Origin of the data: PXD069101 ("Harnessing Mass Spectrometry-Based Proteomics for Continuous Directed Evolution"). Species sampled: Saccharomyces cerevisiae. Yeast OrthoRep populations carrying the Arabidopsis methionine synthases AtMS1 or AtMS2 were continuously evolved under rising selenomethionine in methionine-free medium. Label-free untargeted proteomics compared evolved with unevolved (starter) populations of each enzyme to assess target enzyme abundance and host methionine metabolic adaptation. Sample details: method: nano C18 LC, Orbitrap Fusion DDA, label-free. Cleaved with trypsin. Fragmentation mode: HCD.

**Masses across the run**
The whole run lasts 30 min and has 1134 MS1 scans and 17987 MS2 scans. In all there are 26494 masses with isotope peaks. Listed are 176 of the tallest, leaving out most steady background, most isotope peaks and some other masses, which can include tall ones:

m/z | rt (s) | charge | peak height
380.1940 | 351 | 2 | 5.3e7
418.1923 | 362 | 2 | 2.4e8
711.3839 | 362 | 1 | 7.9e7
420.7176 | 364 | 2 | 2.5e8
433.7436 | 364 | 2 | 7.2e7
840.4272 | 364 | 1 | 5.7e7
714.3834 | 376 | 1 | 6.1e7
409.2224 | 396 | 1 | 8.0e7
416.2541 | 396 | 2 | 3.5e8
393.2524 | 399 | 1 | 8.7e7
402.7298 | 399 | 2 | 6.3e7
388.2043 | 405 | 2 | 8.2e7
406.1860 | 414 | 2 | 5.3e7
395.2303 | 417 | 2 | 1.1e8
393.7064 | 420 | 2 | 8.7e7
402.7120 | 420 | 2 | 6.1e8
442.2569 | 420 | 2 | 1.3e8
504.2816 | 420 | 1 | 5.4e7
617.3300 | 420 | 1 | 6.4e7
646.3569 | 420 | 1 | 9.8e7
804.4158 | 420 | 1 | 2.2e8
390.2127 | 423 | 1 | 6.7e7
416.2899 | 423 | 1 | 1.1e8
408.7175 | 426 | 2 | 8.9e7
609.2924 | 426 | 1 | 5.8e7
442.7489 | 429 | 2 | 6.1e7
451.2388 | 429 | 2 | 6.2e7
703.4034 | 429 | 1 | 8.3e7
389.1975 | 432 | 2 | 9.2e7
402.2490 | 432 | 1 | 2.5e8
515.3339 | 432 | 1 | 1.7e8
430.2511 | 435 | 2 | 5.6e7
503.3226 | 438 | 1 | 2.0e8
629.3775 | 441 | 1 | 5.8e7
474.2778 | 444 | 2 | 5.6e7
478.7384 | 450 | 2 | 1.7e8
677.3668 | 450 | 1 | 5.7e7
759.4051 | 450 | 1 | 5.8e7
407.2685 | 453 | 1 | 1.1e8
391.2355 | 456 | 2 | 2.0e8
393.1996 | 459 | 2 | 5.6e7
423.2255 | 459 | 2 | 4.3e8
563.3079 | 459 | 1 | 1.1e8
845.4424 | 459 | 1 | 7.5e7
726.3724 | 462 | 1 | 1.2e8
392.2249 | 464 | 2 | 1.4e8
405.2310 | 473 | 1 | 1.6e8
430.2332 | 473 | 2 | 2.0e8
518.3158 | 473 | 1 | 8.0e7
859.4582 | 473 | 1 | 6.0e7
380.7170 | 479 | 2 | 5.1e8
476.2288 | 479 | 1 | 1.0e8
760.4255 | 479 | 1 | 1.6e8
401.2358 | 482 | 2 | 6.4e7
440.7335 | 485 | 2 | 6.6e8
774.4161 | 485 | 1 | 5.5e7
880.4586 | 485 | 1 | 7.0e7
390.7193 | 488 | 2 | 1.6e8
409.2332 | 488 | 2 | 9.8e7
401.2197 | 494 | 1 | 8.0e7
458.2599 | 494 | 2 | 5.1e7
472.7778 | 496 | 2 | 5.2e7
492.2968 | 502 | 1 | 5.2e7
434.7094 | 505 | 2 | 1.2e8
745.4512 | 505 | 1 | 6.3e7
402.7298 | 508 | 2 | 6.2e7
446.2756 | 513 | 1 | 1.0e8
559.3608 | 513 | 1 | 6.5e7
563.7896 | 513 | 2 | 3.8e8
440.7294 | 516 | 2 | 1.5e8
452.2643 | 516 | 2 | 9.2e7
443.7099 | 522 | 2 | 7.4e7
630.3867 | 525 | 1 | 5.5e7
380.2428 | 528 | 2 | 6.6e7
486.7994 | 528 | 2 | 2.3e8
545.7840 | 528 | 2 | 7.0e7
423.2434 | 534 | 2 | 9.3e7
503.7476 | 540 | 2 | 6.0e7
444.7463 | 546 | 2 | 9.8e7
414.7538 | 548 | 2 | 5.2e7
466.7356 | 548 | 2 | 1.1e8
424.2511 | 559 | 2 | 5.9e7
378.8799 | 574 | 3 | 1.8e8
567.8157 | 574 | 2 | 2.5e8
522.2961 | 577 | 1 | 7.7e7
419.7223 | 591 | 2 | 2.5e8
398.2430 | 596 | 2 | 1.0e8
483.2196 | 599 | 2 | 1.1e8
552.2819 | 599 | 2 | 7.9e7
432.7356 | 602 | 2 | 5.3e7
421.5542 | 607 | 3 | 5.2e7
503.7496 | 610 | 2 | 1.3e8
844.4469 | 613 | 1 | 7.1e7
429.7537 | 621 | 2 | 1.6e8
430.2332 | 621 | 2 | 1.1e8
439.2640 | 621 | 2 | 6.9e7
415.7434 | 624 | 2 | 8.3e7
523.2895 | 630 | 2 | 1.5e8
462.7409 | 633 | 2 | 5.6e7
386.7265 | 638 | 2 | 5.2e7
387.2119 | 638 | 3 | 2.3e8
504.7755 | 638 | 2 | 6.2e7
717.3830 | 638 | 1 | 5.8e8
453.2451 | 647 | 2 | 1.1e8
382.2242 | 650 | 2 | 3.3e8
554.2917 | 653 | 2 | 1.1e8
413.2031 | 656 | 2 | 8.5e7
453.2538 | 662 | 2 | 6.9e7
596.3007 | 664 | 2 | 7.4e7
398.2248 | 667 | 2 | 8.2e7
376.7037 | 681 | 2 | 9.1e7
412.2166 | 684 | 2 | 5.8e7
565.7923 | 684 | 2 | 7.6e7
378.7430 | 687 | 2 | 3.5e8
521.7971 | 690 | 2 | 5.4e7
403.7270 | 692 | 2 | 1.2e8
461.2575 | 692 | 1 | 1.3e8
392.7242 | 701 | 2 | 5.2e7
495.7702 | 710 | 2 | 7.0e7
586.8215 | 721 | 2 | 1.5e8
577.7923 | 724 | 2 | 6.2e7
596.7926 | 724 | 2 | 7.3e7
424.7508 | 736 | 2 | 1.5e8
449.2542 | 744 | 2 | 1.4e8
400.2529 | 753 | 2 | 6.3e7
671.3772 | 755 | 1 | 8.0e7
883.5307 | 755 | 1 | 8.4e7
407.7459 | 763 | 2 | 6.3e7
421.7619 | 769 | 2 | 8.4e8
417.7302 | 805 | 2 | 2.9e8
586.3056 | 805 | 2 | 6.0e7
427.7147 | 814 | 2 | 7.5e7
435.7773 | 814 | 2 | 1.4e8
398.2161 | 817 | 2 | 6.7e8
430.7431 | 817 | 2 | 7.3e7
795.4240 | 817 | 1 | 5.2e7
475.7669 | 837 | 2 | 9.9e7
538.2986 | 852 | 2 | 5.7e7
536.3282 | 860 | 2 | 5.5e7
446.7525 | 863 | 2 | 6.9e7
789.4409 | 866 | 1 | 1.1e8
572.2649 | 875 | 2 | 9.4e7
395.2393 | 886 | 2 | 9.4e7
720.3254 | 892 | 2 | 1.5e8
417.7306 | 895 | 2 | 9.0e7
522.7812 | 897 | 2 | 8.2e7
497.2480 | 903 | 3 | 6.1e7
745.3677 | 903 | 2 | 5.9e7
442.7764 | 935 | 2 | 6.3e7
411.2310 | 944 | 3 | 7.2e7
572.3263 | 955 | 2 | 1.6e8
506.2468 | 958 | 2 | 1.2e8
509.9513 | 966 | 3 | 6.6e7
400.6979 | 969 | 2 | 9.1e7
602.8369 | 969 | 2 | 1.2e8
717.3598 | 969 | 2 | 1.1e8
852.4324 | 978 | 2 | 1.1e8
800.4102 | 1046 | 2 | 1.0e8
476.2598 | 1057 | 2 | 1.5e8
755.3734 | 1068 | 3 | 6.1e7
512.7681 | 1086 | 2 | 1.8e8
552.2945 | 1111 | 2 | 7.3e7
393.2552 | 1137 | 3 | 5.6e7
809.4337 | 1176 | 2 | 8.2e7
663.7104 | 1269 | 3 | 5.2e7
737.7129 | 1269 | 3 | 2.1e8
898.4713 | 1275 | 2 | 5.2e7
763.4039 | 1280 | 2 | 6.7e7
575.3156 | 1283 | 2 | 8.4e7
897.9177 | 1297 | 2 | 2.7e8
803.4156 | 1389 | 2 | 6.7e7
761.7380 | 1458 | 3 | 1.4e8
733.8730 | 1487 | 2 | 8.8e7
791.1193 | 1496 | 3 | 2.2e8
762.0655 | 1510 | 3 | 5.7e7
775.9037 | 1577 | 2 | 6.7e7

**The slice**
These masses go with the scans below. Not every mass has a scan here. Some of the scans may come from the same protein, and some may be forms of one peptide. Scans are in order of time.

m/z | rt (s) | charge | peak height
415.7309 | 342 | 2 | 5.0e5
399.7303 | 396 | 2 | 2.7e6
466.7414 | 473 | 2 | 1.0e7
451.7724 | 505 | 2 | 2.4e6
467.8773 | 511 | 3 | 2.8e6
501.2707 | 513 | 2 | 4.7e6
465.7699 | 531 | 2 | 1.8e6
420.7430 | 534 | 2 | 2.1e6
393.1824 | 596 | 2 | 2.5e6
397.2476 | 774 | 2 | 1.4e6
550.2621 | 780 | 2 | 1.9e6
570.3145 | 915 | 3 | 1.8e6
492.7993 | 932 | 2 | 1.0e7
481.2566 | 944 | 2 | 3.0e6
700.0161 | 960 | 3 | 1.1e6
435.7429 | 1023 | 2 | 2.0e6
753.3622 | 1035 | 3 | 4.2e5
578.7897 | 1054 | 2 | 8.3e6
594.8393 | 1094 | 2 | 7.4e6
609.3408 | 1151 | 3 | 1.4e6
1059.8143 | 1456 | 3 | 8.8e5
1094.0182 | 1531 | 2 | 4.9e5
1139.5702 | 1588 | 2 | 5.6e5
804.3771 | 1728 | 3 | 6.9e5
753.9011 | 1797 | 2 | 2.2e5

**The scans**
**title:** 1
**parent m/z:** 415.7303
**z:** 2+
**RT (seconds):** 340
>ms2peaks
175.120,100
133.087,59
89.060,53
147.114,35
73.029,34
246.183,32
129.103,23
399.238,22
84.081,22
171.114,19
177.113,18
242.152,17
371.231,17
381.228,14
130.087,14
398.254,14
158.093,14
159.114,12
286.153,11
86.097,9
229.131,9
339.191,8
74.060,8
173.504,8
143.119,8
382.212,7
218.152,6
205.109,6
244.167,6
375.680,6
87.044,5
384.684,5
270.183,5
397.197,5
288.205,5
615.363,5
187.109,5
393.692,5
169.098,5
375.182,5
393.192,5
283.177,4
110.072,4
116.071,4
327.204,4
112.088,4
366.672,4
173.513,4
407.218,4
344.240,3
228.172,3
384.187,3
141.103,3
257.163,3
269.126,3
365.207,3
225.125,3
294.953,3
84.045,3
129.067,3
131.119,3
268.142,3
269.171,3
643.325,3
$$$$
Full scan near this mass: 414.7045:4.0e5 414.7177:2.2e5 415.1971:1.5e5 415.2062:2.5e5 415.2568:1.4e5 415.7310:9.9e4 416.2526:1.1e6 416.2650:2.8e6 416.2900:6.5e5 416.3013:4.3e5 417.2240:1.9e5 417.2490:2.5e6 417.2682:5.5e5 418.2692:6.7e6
Assignments: {"74.060": "a1", "84.045": "Imm-Q-NH3", "84.081": "Imm-K-NH3", "112.088": "Imm-R-NH3", "129.103": "y1-H2O", "130.087": "y1-NH3", "147.114": "y1", "365.207": "y6(2+)", "407.218": "prec-NH3(2+)", "615.363": "y5"}
Shortlist:
#1 TNQRPSK 0.90
From: Increased recombination centers protein 22 (IRC22, P40006)

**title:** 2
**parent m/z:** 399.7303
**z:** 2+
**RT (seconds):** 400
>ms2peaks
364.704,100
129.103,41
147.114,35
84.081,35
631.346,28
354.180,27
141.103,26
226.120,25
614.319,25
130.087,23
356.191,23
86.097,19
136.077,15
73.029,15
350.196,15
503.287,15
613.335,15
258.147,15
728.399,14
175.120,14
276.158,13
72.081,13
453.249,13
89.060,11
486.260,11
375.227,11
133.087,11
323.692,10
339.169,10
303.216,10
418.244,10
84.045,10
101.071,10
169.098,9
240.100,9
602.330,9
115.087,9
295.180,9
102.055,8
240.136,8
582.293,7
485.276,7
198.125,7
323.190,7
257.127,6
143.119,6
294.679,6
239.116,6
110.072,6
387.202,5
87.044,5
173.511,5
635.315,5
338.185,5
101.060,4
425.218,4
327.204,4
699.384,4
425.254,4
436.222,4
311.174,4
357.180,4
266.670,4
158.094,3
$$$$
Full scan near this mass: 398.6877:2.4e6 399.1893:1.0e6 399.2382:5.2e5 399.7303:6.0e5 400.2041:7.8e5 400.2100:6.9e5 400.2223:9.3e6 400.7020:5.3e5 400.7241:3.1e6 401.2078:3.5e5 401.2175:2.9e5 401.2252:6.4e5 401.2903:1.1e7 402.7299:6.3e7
Assignments: {"72.081": "Imm-V", "84.045": "Imm-Q-NH3", "84.081": "Imm-K-NH3", "101.071": "Imm-Q", "129.103": "y1-H2O", "130.087": "y1-NH3", "147.114": "y1", "258.147": "y3-NH3", "350.196": "y7(2+)", "425.254": "a4", "436.222": "b4-NH3", "453.249": "b4", "602.330": "y6", "635.315": "b7-NH3", "699.384": "y7"}
Shortlist:
#1 VPQQAAGK 0.80
#2 VPSKPDR 0.15
The fragments do not clearly separate these candidates.
From: Structural maintenance of chromosomes protein 1 (SMC1, P32908), if the peptide is right
Likely co-fragmented peptide: APQQVEK/2 at m/z 400.22, with b2 169.098, y2 276.158, y3 375.227, b4 425.218, y4 503.287, y5 631.346, y6 728.399

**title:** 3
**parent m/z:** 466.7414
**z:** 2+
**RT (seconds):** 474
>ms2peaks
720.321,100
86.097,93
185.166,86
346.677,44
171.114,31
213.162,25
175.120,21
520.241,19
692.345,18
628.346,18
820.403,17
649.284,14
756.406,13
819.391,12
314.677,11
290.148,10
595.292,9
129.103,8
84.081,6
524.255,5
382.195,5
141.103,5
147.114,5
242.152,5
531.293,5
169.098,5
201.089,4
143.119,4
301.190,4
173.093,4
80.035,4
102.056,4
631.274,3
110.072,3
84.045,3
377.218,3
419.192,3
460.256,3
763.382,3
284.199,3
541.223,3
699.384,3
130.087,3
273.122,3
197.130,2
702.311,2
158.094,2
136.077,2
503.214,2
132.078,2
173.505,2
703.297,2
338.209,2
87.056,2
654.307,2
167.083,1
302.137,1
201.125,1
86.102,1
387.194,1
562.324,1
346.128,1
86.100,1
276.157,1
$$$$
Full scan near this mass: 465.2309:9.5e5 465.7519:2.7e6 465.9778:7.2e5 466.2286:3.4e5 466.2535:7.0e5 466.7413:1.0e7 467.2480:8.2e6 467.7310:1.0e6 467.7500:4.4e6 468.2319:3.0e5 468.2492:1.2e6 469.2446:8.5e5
Assignments: {"84.045": "Imm-E-H2O", "86.097": "Imm-L/I", "102.056": "Imm-E", "143.119": "internal-VA-CO", "158.094": "y1-NH3", "171.114": "internal-VA", "173.093": "internal-AE-CO", "175.120": "y1", "185.166": "a2", "201.089": "internal-AE", "213.162": "b2", "273.122": "y2-NH3", "284.199": "b3", "290.148": "y2", "302.137": "internal-AET", "346.128": "internal-TED", "419.192": "y3", "503.214": "y4-NH3", "520.241": "y4", "631.274": "y5-H2O", "649.284": "y5", "702.311": "y6-H2O", "703.297": "y6-NH3", "720.321": "y6", "819.391": "y7"}
Shortlist:
#1 LVAETEDR 0.99
From: Heat shock protein homolog SSE1 (SSE1, P32589) (or a close relative)

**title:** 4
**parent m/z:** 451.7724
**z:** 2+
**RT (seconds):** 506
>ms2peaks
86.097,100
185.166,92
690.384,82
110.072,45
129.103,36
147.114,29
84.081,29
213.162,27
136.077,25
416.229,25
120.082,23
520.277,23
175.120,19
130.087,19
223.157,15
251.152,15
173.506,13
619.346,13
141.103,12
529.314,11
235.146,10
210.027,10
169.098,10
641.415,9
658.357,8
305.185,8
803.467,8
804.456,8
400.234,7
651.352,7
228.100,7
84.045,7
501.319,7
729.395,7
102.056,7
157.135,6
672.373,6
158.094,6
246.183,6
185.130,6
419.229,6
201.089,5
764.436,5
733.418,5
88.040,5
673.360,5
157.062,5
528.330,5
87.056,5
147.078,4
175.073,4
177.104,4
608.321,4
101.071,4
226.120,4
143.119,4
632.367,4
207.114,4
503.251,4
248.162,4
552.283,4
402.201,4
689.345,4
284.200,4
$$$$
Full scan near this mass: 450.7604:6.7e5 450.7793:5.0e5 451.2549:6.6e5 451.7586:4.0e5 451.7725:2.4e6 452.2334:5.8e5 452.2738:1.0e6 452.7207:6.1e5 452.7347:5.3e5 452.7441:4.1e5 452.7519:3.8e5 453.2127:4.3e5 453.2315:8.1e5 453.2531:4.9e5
Assignments: {"84.081": "Imm-K-NH3", "86.097": "Imm-L/I", "87.056": "Imm-N", "129.103": "y1-H2O", "130.087": "y1-NH3", "147.114": "y1", "157.135": "internal-IA-CO", "185.130": "internal-IA", "185.166": "a2", "213.162": "b2", "248.162": "y2", "284.200": "b3", "305.185": "y3", "402.201": "y4-NH3", "419.229": "y4", "503.251": "y5-NH3", "520.277": "y5", "619.346": "y6", "672.373": "y7-H2O", "673.360": "y7-NH3", "690.384": "y7", "803.467": "y8"}
Shortlist:
#1 VIAVTNGTK 0.99
From: Tryptophan synthase (TRP5, P00931)

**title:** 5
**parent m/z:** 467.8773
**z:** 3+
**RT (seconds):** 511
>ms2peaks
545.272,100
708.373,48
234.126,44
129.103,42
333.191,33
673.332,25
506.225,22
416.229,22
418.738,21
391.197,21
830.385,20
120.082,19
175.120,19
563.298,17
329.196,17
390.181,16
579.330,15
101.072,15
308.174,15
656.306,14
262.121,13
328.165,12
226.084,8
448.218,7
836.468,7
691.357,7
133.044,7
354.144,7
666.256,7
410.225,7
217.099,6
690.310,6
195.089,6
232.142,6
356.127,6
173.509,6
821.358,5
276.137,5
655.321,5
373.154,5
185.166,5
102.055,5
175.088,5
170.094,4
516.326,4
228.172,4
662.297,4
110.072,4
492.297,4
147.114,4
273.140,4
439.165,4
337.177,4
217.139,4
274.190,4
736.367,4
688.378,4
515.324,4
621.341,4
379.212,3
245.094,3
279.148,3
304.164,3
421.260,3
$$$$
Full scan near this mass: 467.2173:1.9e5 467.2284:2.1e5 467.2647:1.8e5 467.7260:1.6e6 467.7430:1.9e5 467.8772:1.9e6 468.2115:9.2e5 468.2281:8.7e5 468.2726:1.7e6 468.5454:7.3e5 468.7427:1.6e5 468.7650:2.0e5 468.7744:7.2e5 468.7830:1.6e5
Assignments: {"102.055": "Imm-E", "110.072": "Imm-H", "133.044": "Imm-C(cam)", "175.120": "y1", "304.164": "y2", "308.174": "b3", "391.197": "y3", "421.260": "b4", "492.297": "b5", "506.225": "y4", "621.341": "b6", "666.256": "y5", "708.373": "a7", "736.367": "b7"}
Shortlist:
#1 IGHLAEDC(cam)DSER 0.90
From: Zinc finger protein GIS2 (GIS2, P53849)
Likely co-fragmented peptide: NFQPDTGR/2 at m/z 467.73, with y2 232.142, b2 262.121, y3 333.191, b3 390.181, y4 448.218, y5 545.272, y6 673.332

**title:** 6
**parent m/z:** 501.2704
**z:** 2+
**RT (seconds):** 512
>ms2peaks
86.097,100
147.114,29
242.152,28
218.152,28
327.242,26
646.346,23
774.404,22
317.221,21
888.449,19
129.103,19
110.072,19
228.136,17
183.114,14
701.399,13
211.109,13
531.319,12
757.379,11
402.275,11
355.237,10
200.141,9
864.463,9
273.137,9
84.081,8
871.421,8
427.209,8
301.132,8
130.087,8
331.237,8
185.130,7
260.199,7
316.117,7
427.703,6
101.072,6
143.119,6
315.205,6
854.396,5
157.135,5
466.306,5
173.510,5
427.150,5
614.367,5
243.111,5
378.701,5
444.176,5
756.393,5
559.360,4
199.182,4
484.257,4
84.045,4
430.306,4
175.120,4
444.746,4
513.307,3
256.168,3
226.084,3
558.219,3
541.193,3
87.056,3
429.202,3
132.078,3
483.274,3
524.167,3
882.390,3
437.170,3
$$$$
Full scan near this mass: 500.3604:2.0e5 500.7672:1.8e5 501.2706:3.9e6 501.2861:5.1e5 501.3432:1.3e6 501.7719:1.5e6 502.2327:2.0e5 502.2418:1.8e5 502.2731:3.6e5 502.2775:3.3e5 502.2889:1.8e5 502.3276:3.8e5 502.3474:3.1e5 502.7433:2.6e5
Assignments: {"84.045": "Imm-E-H2O", "84.081": "Imm-K-NH3", "86.097": "Imm-L/I", "87.056": "Imm-N", "101.072": "Imm-Q", "129.103": "y1-H2O", "130.087": "y1-NH3", "147.114": "y1", "157.135": "internal-AI-CO", "185.130": "internal-AI", "200.141": "a2", "211.109": "b2-NH3", "218.152": "y2", "228.136": "b2", "243.111": "internal-NQ", "256.168": "internal-AIA", "316.117": "internal-DEA", "331.237": "y3", "378.701": "y7-H2O(2+)", "402.275": "y4", "429.202": "internal-DEAI", "444.176": "internal-QDEA", "513.307": "y5-H2O", "531.319": "y5", "646.346": "y6", "756.393": "y7-H2O", "757.379": "y7-NH3", "774.404": "y7", "871.421": "y8-NH3", "888.449": "y8"}
Shortlist:
#1 LNQDEAIAK 0.99
From: Heat shock protein homolog SSE1 (SSE1, P32589)

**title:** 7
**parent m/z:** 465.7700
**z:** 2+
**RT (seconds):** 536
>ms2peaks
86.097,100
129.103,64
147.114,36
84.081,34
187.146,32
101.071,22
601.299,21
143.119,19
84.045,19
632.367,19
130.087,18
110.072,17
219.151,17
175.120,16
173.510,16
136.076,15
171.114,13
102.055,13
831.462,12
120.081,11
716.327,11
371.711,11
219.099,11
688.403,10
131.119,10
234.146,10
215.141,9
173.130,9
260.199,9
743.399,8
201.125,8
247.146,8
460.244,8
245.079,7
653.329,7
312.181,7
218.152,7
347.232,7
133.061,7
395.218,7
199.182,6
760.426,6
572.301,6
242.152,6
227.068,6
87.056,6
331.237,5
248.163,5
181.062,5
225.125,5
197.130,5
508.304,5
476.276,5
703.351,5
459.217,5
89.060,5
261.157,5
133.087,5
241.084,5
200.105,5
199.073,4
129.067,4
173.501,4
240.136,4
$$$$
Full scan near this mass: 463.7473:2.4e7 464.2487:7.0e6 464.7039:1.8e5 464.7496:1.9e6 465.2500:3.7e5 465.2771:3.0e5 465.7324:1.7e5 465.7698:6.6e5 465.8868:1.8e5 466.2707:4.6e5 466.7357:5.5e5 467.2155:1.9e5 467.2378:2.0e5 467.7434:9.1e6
Assignments: {"84.045": "Imm-E-H2O", "84.081": "Imm-K-NH3", "86.097": "Imm-L/I", "101.071": "Imm-Q", "102.055": "Imm-E", "129.103": "y1-H2O", "130.087": "y1-NH3", "143.119": "a2", "147.114": "y1", "171.114": "b2", "234.146": "y2", "347.232": "y3", "371.711": "y7-H2O(2+)", "476.276": "y4", "632.367": "y6", "743.399": "y7-NH3", "760.426": "y7", "831.462": "y8"}
Shortlist:
#1 VAQGVEISK 0.99
From: Reticulon-like protein 1 (RTN1, Q04947)

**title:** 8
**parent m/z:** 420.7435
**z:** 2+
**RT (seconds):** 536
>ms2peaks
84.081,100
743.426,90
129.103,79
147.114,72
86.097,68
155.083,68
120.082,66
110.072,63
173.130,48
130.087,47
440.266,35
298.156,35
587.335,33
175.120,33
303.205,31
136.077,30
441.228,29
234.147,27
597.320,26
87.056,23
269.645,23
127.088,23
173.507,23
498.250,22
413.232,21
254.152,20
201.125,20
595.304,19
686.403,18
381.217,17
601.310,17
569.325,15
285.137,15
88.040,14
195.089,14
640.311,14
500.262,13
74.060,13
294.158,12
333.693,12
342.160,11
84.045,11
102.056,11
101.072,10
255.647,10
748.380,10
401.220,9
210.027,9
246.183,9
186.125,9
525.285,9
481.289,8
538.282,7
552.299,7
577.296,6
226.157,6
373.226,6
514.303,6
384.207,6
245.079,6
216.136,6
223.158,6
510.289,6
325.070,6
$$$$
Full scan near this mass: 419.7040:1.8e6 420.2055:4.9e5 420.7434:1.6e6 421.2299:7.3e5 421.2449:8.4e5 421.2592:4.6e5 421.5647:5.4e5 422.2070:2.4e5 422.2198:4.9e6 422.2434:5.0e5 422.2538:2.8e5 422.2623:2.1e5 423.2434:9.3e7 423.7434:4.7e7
Assignments: {"84.081": "Imm-K-NH3", "110.072": "Imm-H", "120.082": "Imm-F", "127.088": "a2", "129.103": "y1-H2O", "130.087": "y1-NH3", "147.114": "y1", "155.083": "b2", "195.089": "internal-HG", "226.157": "a3", "246.183": "y2", "254.152": "b3", "269.645": "b5(2+)", "285.137": "internal-FH", "294.158": "internal-HGV", "298.156": "b6(2+)", "303.205": "y3", "342.160": "internal-FHG", "373.226": "a4", "384.207": "internal-VFH", "401.220": "b4", "440.266": "y4", "441.228": "internal-GVFH", "510.289": "a5", "538.282": "b5", "577.296": "b6-H2O", "587.335": "y5", "595.304": "b6", "686.403": "y6", "743.426": "y7"}
Shortlist:
#1 PGVFHGVK 0.99
From: Tryptophan synthase (TRP5, P00931)

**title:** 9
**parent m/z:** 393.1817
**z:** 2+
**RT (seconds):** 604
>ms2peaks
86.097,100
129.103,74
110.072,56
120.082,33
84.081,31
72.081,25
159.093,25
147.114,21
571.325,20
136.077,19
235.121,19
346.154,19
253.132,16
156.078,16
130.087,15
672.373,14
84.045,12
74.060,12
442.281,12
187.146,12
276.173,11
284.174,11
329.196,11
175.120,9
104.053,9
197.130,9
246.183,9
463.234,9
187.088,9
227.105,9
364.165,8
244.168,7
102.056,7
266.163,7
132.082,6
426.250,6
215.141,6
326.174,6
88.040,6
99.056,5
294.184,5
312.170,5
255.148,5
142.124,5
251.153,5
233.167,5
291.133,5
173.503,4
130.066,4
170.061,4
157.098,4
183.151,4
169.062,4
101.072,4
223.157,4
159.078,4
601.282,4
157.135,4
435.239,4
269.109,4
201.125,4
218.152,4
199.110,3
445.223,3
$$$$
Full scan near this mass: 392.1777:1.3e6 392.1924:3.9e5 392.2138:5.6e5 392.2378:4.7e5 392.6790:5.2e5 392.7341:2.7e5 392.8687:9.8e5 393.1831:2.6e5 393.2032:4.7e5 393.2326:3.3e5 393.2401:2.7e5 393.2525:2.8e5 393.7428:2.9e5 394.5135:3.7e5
Assignments: {"74.060": "a1", "84.081": "Imm-K-NH3", "88.040": "Imm-D", "104.053": "Imm-M", "120.082": "Imm-F", "129.103": "y1-H2O", "130.087": "y1-NH3", "147.114": "y1", "159.078": "b2"}
Shortlist:
#1 TGDFSMK 0.85
From: Heat shock protein homolog SSE2 (SSE2, P32590)

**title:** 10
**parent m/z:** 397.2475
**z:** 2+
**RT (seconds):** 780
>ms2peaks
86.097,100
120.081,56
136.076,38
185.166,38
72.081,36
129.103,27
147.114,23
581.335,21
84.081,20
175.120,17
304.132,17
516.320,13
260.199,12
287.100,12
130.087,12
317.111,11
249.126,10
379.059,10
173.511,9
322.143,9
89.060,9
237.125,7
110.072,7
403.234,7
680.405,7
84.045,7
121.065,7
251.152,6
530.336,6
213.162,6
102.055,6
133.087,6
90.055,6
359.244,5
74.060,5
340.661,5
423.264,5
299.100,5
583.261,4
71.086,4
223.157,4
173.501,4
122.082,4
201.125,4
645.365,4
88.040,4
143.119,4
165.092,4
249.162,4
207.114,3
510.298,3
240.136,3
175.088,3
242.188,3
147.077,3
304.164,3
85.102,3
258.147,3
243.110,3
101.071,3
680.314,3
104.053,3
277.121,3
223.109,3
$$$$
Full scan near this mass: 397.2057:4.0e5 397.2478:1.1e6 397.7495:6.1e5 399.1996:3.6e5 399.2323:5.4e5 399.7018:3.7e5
Assignments: {"72.081": "Imm-V", "84.081": "Imm-K-NH3", "86.097": "Imm-L/I", "129.103": "y1-H2O", "130.087": "y1-NH3", "136.076": "Imm-Y", "147.114": "y1", "185.166": "a2", "213.162": "b2", "240.136": "internal-VAS-H2O", "242.188": "y2-H2O", "258.147": "internal-VAS", "260.199": "y2", "304.132": "internal-ASY-H2O", "322.143": "internal-ASY", "423.264": "y3", "510.298": "y4", "581.335": "y5", "680.405": "y6"}
Shortlist:
#1 LVASYLK 0.90
From: Probable dipeptidyl peptidase 3 (YOL057W, Q08225)

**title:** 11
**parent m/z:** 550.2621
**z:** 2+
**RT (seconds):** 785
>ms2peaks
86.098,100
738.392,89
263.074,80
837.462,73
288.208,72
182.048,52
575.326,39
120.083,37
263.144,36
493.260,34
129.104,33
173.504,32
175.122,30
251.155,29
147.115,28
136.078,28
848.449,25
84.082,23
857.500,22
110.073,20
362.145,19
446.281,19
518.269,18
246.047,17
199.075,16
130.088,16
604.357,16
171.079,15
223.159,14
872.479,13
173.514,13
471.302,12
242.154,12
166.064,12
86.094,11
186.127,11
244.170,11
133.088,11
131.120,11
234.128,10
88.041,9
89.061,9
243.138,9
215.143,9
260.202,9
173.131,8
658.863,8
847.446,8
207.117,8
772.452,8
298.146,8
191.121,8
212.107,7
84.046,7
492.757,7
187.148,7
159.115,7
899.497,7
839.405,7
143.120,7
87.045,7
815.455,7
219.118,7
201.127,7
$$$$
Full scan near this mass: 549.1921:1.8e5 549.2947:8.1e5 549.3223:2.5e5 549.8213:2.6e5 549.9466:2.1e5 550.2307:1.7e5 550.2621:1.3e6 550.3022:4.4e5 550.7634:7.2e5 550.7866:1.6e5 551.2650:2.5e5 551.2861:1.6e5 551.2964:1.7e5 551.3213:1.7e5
Assignments: {"84.046": "Imm-E-H2O", "86.098": "Imm-L/I", "88.041": "a1", "136.078": "Imm-Y", "175.122": "y1", "199.075": "b2-CH4SO", "263.074": "b2", "263.144": "internal-VY", "288.208": "y2", "298.146": "b3-CH4SO", "362.145": "b3", "446.281": "y4", "492.757": "y8(2+)", "518.269": "prec-CH4SO(2+)", "575.326": "y5", "738.392": "y6", "837.462": "y7"}
Shortlist:
#1 DM(ox)VYESALR 0.99
From: Phosphatidyl-N-methylethanolamine N-methyltransferase (OPI3, P05375)

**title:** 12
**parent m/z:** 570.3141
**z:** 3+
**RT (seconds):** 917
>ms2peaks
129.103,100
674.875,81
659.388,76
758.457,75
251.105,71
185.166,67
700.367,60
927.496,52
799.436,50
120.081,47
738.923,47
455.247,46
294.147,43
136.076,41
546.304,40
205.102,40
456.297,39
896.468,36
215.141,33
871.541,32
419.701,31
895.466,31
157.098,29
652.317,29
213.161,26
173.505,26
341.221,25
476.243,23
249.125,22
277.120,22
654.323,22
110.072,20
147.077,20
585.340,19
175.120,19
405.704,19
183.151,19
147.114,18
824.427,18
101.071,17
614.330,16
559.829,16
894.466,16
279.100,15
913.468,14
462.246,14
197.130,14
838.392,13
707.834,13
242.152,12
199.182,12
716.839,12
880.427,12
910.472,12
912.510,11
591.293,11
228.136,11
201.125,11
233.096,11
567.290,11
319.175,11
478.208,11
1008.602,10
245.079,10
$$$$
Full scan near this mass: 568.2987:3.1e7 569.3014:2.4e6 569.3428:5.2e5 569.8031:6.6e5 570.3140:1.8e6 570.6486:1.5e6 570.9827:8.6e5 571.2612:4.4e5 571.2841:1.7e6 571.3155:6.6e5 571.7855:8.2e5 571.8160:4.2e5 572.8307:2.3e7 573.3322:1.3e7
Assignments: {"101.071": "Imm-Q", "110.072": "Imm-H", "175.120": "y1", "205.102": "a2", "233.096": "b2", "319.175": "y3", "341.221": "internal-INI", "419.701": "b7(2+)", "476.243": "b8(2+)", "478.208": "internal-PDQH", "546.304": "y5", "559.829": "y10-H2O(2+)", "591.293": "internal-PDQHL", "659.388": "y6", "674.875": "y12(2+)", "738.923": "y13(2+)", "758.457": "y7", "838.392": "b7", "871.541": "y8", "1008.602": "y9"}
Shortlist:
#1 TMKPDQHLVINISGR 0.99
From: Tryptophan synthase (TRP5, P00931)

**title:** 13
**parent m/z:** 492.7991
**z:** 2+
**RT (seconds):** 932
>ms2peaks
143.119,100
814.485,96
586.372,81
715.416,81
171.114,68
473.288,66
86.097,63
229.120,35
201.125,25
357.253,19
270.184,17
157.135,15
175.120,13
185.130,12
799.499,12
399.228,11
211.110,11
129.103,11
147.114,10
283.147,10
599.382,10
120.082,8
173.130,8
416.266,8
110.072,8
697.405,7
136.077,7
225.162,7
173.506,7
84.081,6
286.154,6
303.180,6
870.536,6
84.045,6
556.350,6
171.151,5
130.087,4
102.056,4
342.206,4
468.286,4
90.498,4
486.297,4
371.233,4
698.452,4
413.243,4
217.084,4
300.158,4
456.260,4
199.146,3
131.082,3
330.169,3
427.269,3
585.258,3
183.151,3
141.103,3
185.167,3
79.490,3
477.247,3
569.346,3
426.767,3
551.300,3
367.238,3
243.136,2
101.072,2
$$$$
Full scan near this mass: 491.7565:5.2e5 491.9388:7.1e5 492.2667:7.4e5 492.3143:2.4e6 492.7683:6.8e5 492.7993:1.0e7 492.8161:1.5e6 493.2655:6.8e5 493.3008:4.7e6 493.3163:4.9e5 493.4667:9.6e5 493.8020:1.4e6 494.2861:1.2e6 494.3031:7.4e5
Assignments: {"84.045": "Imm-E-H2O", "86.097": "Imm-L/I", "101.072": "Imm-Q", "102.056": "Imm-E", "143.119": "a2", "171.114": "b2", "171.151": "internal-VV-CO", "175.120": "y1", "199.146": "internal-VV", "201.125": "internal-VE-CO", "211.110": "internal-VE-H2O", "229.120": "internal-VE", "243.136": "internal-EL", "270.184": "b3", "286.154": "y2-NH3", "300.158": "internal-ELG", "303.180": "y2", "342.206": "internal-VEL", "371.233": "a4", "399.228": "b4", "413.243": "internal-ELGL", "416.266": "y3", "456.260": "y4-NH3", "473.288": "y4", "569.346": "y5-NH3", "586.372": "y5", "697.405": "y6-H2O", "715.416": "y6", "814.485": "y7"}
Shortlist:
#1 AVVELGLQR 0.99
From: Imidazoleglycerol-phosphate dehydratase (HIS3, P06633)

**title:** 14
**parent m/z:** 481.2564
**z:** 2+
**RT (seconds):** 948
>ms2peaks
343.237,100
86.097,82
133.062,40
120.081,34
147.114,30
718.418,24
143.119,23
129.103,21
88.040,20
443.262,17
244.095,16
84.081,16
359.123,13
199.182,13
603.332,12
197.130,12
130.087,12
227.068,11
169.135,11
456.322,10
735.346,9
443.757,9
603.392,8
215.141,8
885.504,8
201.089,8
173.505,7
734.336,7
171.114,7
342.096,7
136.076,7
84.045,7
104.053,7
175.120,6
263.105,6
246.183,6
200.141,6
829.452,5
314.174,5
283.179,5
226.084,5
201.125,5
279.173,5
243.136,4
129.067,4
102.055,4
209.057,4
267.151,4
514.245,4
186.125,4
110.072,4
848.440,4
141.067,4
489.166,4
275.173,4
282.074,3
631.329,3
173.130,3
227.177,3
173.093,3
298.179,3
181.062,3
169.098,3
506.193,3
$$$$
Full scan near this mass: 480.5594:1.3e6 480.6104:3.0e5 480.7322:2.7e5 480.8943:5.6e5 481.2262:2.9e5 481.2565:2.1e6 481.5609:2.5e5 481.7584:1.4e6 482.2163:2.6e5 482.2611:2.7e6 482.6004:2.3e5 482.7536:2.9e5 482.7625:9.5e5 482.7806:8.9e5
Assignments: {"84.045": "Imm-Q-NH3", "84.081": "Imm-K-NH3", "86.097": "Imm-L/I", "88.040": "a1", "120.081": "Imm-F", "129.103": "y1-H2O", "130.087": "y1-NH3", "147.114": "y1", "169.135": "internal-PV-CO", "197.130": "internal-PV", "226.084": "b2-H2O", "227.068": "b2-NH3", "244.095": "b2", "246.183": "y2", "263.105": "internal-DF", "342.096": "b3-NH3", "343.237": "y3", "359.123": "b3", "456.322": "y4", "489.166": "b4-NH3", "506.193": "b4", "603.392": "y5", "718.418": "y6", "829.452": "y7-NH3"}
Shortlist:
#1 DQDFIPVK 0.99
From: Heat shock protein homolog SSE2 (SSE2, P32590)

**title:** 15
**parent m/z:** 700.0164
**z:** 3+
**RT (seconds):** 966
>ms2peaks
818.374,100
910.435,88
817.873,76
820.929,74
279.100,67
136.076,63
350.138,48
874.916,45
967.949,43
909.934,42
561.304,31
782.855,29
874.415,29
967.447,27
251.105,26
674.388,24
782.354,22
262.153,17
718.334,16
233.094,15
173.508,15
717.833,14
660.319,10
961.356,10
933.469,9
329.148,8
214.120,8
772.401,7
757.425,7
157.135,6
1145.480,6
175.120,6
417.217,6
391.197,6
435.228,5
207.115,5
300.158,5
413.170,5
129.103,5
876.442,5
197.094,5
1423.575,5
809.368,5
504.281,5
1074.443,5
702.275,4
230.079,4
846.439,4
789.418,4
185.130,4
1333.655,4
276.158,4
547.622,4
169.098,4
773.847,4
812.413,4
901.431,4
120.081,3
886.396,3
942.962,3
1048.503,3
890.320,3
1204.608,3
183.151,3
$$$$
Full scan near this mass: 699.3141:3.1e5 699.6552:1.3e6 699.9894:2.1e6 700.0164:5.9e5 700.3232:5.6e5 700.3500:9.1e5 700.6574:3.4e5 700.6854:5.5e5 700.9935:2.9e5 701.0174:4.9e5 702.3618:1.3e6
Assignments: {"129.103": "y1-H2O", "197.094": "b2-NH3", "214.120": "b2", "276.158": "y2", "329.148": "b3", "772.401": "y13(2+)", "812.413": "y14-NH3(2+)", "820.929": "y14(2+)", "876.442": "y15-H2O(2+)", "942.962": "y16(2+)", "967.949": "b17-NH3(2+)", "1204.608": "y10", "1333.655": "y11"}
Shortlist:
#1 VNDEPPIEESEDNKLLEK 0.90
From: Uncharacterized protein YPR148C (YPR148C, Q06523)

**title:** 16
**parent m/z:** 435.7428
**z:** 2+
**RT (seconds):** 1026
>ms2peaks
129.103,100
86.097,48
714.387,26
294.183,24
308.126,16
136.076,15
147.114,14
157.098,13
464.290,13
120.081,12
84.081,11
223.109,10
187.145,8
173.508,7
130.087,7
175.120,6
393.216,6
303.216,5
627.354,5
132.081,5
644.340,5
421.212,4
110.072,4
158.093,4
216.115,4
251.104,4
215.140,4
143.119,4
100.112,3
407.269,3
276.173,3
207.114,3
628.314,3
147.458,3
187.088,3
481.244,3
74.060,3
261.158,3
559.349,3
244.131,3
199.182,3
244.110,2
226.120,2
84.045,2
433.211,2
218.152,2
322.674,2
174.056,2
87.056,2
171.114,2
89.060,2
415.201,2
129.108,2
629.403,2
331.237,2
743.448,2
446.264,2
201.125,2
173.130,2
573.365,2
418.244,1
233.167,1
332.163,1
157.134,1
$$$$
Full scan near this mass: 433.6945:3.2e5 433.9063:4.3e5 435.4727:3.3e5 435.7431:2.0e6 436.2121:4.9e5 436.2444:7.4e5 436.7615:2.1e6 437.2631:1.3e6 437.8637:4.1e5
Assignments: {"84.081": "Imm-K-NH3", "86.097": "Imm-L/I", "120.081": "Imm-F", "129.103": "a2", "130.087": "y1-NH3", "136.076": "Imm-Y", "143.119": "internal-GI-CO", "147.114": "y1", "157.098": "b2", "171.114": "internal-GI", "223.109": "internal-SY-CO", "226.120": "b3-H2O", "244.131": "b3", "251.104": "internal-SY", "276.173": "y2-H2O", "294.183": "y2", "308.126": "internal-SYG", "407.269": "y3", "421.212": "internal-SYGI", "464.290": "y4", "481.244": "internal-YGIF", "627.354": "y5", "714.387": "y6"}
Shortlist:
#1 GVSYGIFK 0.99
From: Heat shock protein homolog SSE1 (SSE1, P32589)

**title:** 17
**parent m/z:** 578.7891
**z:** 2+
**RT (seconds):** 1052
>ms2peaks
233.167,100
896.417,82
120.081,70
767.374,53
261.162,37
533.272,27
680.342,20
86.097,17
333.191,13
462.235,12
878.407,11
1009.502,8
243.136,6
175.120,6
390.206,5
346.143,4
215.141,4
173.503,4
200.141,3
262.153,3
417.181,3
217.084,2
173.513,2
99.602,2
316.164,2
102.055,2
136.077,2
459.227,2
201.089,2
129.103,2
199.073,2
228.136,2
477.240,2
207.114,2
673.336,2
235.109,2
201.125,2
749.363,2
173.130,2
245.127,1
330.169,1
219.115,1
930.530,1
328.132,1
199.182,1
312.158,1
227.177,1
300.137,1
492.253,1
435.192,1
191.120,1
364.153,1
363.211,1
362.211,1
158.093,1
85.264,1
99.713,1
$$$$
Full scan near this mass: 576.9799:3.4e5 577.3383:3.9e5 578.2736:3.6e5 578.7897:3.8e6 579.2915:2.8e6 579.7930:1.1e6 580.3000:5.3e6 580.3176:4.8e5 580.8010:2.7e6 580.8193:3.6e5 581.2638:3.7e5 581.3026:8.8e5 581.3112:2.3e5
Assignments: {"86.097": "Imm-L/I", "102.055": "Imm-E", "120.081": "Imm-F", "158.093": "y1-NH3", "175.120": "y1", "191.120": "internal-FA-CO", "199.073": "internal-ES-H2O", "201.089": "internal-AE", "207.114": "internal-SF-CO", "215.141": "internal-LE-CO", "217.084": "internal-ES", "219.115": "internal-FA", "233.167": "a2", "235.109": "internal-SF", "243.136": "internal-LE", "245.127": "y2-NH3", "261.162": "b2", "262.153": "y2", "312.158": "internal-LES-H2O", "316.164": "y3-NH3", "330.169": "internal-LES", "333.191": "y3", "346.143": "internal-ESF-H2O", "362.211": "a3", "364.153": "internal-ESF", "390.206": "b3", "435.192": "internal-ESFA", "459.227": "b4-H2O", "462.235": "y4", "477.240": "b4", "533.272": "y5", "680.342": "y6", "749.363": "y7-H2O", "767.374": "y7", "878.407": "y8-H2O", "896.417": "y8", "1009.502": "y9"}
Shortlist:
#1 FLESFAEASR 0.99
From: Imidazoleglycerol-phosphate dehydratase (HIS3, P06633)

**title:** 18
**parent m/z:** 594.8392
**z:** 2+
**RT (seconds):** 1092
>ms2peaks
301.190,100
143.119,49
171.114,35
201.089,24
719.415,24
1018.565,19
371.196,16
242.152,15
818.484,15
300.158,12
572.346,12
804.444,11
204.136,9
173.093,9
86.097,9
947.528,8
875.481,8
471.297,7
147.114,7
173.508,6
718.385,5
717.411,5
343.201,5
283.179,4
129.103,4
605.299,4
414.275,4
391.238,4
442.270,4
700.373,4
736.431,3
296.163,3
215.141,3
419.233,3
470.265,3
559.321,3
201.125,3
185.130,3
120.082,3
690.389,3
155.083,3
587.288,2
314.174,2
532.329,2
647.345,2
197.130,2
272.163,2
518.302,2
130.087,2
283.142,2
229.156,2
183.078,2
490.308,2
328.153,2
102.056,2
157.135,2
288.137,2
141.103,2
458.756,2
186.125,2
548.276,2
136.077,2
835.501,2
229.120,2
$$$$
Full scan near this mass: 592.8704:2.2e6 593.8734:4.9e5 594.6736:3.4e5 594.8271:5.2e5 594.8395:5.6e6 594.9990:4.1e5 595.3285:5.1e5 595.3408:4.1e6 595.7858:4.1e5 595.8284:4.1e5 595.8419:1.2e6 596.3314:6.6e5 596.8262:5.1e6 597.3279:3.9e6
Assignments: {"86.097": "Imm-L/I", "102.056": "Imm-E", "120.082": "Imm-F", "129.103": "y1-H2O", "130.087": "y1-NH3", "141.103": "a2", "147.114": "y1", "283.142": "b3", "559.321": "y10(2+)", "736.431": "y6", "835.501": "y7"}
Shortlist:
#1 APNAVVITFEK 0.90
From: DNA-directed RNA polymerase II subunit RPB11 (RPB11, P38902)

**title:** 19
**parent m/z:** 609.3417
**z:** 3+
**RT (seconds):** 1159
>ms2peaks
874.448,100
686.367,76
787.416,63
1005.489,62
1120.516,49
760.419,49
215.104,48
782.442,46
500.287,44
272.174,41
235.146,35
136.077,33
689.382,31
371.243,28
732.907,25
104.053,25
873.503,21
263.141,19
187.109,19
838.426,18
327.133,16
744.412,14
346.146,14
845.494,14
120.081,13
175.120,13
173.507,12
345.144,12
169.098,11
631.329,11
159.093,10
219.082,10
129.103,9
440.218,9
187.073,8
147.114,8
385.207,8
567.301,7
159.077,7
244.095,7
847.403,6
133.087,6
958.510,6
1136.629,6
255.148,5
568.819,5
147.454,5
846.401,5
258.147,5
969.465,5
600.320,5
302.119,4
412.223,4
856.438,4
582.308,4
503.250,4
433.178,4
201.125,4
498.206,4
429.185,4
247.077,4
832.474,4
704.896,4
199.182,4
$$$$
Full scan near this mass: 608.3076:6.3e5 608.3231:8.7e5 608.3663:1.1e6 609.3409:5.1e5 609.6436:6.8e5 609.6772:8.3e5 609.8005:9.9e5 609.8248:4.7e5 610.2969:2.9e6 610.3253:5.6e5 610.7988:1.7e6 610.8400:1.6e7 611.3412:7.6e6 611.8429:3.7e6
Assignments: {"136.077": "Imm-Y", "175.120": "y1", "235.146": "a2", "263.141": "b2", "568.819": "y10(2+)", "732.907": "y14(2+)", "782.442": "y15(2+)", "845.494": "y7", "1136.629": "y10"}
Shortlist:
#1 YVVGSAIGPHPYPTLVR 0.80
From: Tryptophan synthase (TRP5, P00931), if the peptide is right

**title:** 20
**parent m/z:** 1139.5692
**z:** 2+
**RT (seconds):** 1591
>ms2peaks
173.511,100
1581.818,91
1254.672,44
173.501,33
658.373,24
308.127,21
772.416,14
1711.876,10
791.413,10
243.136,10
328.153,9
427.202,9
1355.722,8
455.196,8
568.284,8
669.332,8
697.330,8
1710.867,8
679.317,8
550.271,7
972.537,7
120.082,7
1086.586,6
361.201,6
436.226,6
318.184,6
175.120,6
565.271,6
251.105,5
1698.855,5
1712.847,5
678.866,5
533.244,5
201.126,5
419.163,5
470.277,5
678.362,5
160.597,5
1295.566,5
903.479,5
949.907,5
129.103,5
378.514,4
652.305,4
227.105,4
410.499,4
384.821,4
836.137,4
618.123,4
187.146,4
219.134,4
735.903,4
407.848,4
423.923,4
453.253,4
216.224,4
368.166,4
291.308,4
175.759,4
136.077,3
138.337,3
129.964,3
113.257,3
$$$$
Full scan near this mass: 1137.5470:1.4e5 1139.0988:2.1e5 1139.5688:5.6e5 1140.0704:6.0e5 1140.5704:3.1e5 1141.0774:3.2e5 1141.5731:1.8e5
Assignments: {"120.082": "Imm-F", "136.077": "Imm-Y", "175.120": "y1", "201.126": "internal-TV", "227.105": "internal-EP", "243.136": "internal-LE", "251.105": "b2", "308.127": "b3", "318.184": "internal-GFL", "328.153": "internal-PET", "361.201": "y2", "368.166": "internal-YGF", "427.202": "a4", "455.196": "b4", "550.271": "b5-H2O", "568.284": "b5", "658.373": "y5", "669.332": "a6", "678.362": "y12(2+)", "678.866": "y12(2+) isotope", "679.317": "b6-H2O", "697.330": "b6", "772.416": "y6", "791.413": "y14(2+)", "903.479": "y16-H2O(2+)", "972.537": "y8", "1086.586": "y9", "1254.672": "y11", "1355.722": "y12", "1581.818": "y14", "1710.867": "y15", "1711.876": "y15 isotope"}
Shortlist:
#1 SYGFLEPETPANTVNPSLWR 0.99
From: Alkyl/aryl-sulfatase BDS1 (BDS1, Q08347)

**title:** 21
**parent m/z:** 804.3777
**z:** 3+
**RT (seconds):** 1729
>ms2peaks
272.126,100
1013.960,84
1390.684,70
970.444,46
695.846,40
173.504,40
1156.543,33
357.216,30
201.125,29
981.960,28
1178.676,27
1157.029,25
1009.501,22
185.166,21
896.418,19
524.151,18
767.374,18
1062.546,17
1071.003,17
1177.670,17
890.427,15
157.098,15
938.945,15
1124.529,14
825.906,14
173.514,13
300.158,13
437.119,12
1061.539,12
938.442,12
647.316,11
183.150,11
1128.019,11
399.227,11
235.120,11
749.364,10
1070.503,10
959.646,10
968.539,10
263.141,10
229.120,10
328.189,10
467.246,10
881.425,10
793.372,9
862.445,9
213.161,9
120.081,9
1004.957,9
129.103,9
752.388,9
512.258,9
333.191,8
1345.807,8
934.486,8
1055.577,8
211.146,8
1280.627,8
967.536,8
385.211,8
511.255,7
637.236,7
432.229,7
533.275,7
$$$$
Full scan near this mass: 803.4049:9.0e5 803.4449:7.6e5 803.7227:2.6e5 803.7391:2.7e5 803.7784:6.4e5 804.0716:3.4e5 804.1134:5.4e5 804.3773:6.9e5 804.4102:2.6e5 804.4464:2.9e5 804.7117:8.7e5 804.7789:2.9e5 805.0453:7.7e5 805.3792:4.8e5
Relative to scan 17, this peptide measures about 1254.55 Da heavier. Shared peaks include scan 17's y3, y5, y7, y8 and y9.
Assignments: {"120.081": "Imm-F", "129.103": "a2", "157.098": "b2", "183.150": "internal-IP-CO", "201.125": "internal-LS", "211.146": "internal-IP", "229.120": "internal-DL", "235.120": "internal-PH", "272.126": "b3", "333.191": "y3", "357.216": "a4", "385.211": "b4", "437.119": "internal-C(cam)EM(ox)", "524.151": "internal-SC(cam)EM(ox)", "533.275": "y5", "647.316": "y11(2+)", "695.846": "y12(2+)", "749.364": "y7-H2O", "752.388": "y13(2+)", "767.374": "y7", "825.906": "y14(2+)", "881.425": "y15-H2O(2+)", "890.427": "y15(2+)", "896.418": "y8", "938.442": "y16-CH4SO(2+)", "938.945": "y16-CH4SO(2+) isotope", "970.444": "y16(2+)", "981.960": "y17-CH4SO(2+)", "1004.957": "y17-H2O(2+)", "1009.501": "y9", "1013.960": "y17(2+)", "1070.503": "y18(2+)", "1071.003": "y18(2+) isotope", "1128.019": "y19(2+)", "1390.684": "y12"}
Shortlist:
#1 VGDLSC(cam)EM(ox)IPHFLESFAEASR 0.99
From: Imidazoleglycerol-phosphate dehydratase (HIS3, P06633)

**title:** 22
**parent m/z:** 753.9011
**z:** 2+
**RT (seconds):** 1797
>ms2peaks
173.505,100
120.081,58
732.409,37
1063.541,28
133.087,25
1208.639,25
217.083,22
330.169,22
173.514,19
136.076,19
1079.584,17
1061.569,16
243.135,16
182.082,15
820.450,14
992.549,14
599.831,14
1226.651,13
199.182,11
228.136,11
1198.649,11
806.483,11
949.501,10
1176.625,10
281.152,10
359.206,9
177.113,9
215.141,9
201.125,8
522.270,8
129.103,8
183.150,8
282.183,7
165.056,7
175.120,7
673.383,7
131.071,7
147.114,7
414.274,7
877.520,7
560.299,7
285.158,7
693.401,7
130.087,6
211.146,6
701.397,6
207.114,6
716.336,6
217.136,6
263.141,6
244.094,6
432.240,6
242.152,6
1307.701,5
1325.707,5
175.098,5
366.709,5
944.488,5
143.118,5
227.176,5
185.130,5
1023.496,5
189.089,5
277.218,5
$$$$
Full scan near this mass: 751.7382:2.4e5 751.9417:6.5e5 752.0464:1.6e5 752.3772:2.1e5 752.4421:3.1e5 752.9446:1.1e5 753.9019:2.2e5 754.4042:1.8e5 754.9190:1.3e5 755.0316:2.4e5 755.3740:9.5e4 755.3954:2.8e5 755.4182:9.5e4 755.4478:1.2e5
Assignments: {"120.081": "Imm-F", "136.076": "Imm-Y", "182.082": "y1", "215.141": "a2", "243.135": "b2", "263.141": "y2-H2O", "281.152": "y2", "693.401": "b6", "806.483": "b7", "877.520": "b8", "992.549": "b9", "1061.569": "b10-H2O", "1079.584": "b10", "1198.649": "a11", "1208.639": "b11-H2O", "1226.651": "b11", "1307.701": "b12-H2O"}
Shortlist:
#1 LELLSHIADSFVY 0.99
From: Tryptophan synthase (TRP5, P00931)

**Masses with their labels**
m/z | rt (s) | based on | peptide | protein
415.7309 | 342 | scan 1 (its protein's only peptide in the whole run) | TNQRPSK | IRC22 (rests on one peptide)
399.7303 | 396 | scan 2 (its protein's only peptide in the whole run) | VPQQAAGK (uncertain) | SMC1, if the peptide is right (rests on one peptide)
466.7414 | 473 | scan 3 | LVAETEDR | SSE1 (or a close relative)
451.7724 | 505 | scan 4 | VIAVTNGTK | TRP5
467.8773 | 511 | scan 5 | IGHLAEDC(cam)DSER | GIS2
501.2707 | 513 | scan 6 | LNQDEAIAK | SSE1
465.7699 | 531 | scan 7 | VAQGVEISK | RTN1
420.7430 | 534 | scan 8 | PGVFHGVK | TRP5
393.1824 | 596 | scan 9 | TGDFSMK | SSE2
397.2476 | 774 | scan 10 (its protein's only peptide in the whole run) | LVASYLK | YOL057W (rests on one peptide)
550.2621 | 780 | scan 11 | DM(ox)VYESALR | OPI3
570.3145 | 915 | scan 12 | TMKPDQHLVINISGR | TRP5
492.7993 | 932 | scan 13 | AVVELGLQR | HIS3
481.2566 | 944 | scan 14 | DQDFIPVK | SSE2
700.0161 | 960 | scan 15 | VNDEPPIEESEDNKLLEK | YPR148C
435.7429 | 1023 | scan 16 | GVSYGIFK | SSE1
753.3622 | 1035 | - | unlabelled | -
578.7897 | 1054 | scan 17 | FLESFAEASR | HIS3
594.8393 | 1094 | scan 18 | APNAVVITFEK | RPB11
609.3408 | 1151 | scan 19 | YVVGSAIGPHPYPTLVR (uncertain) | TRP5, if the peptide is right
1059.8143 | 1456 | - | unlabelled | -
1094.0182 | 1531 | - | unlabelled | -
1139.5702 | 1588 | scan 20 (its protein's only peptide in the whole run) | SYGFLEPETPANTVNPSLWR | BDS1 (rests on one peptide)
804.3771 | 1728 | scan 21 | VGDLSC(cam)EM(ox)IPHFLESFAEASR | HIS3
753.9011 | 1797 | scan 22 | LELLSHIADSFVY | TRP5

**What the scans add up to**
- Scans 3, 6 and 16: 3 peptides of Heat shock protein homolog SSE1 (SSE1, P32589). These scans cover residues 179-186, 366-374 and 563-570 of its 693 residues. 1 of the peptides could also come from a close relative.
- Scans 4, 8, 12 and 22: 4 peptides of Tryptophan synthase (TRP5, P00931). These scans cover residues 164-176, 453-461, 574-581 and 662-676 of its 707 residues. Scan 19 may belong here too.
- Scans 9 and 14: 2 peptides of Heat shock protein homolog SSE2 (SSE2, P32590). These scans cover residues 436-442 and 472-479 of its 693 residues.
- Scans 13, 17 and 21: 3 peptides of Imidazoleglycerol-phosphate dehydratase (HIS3, P06633). These scans cover residues 141-149 and 152-172 of its 220 residues.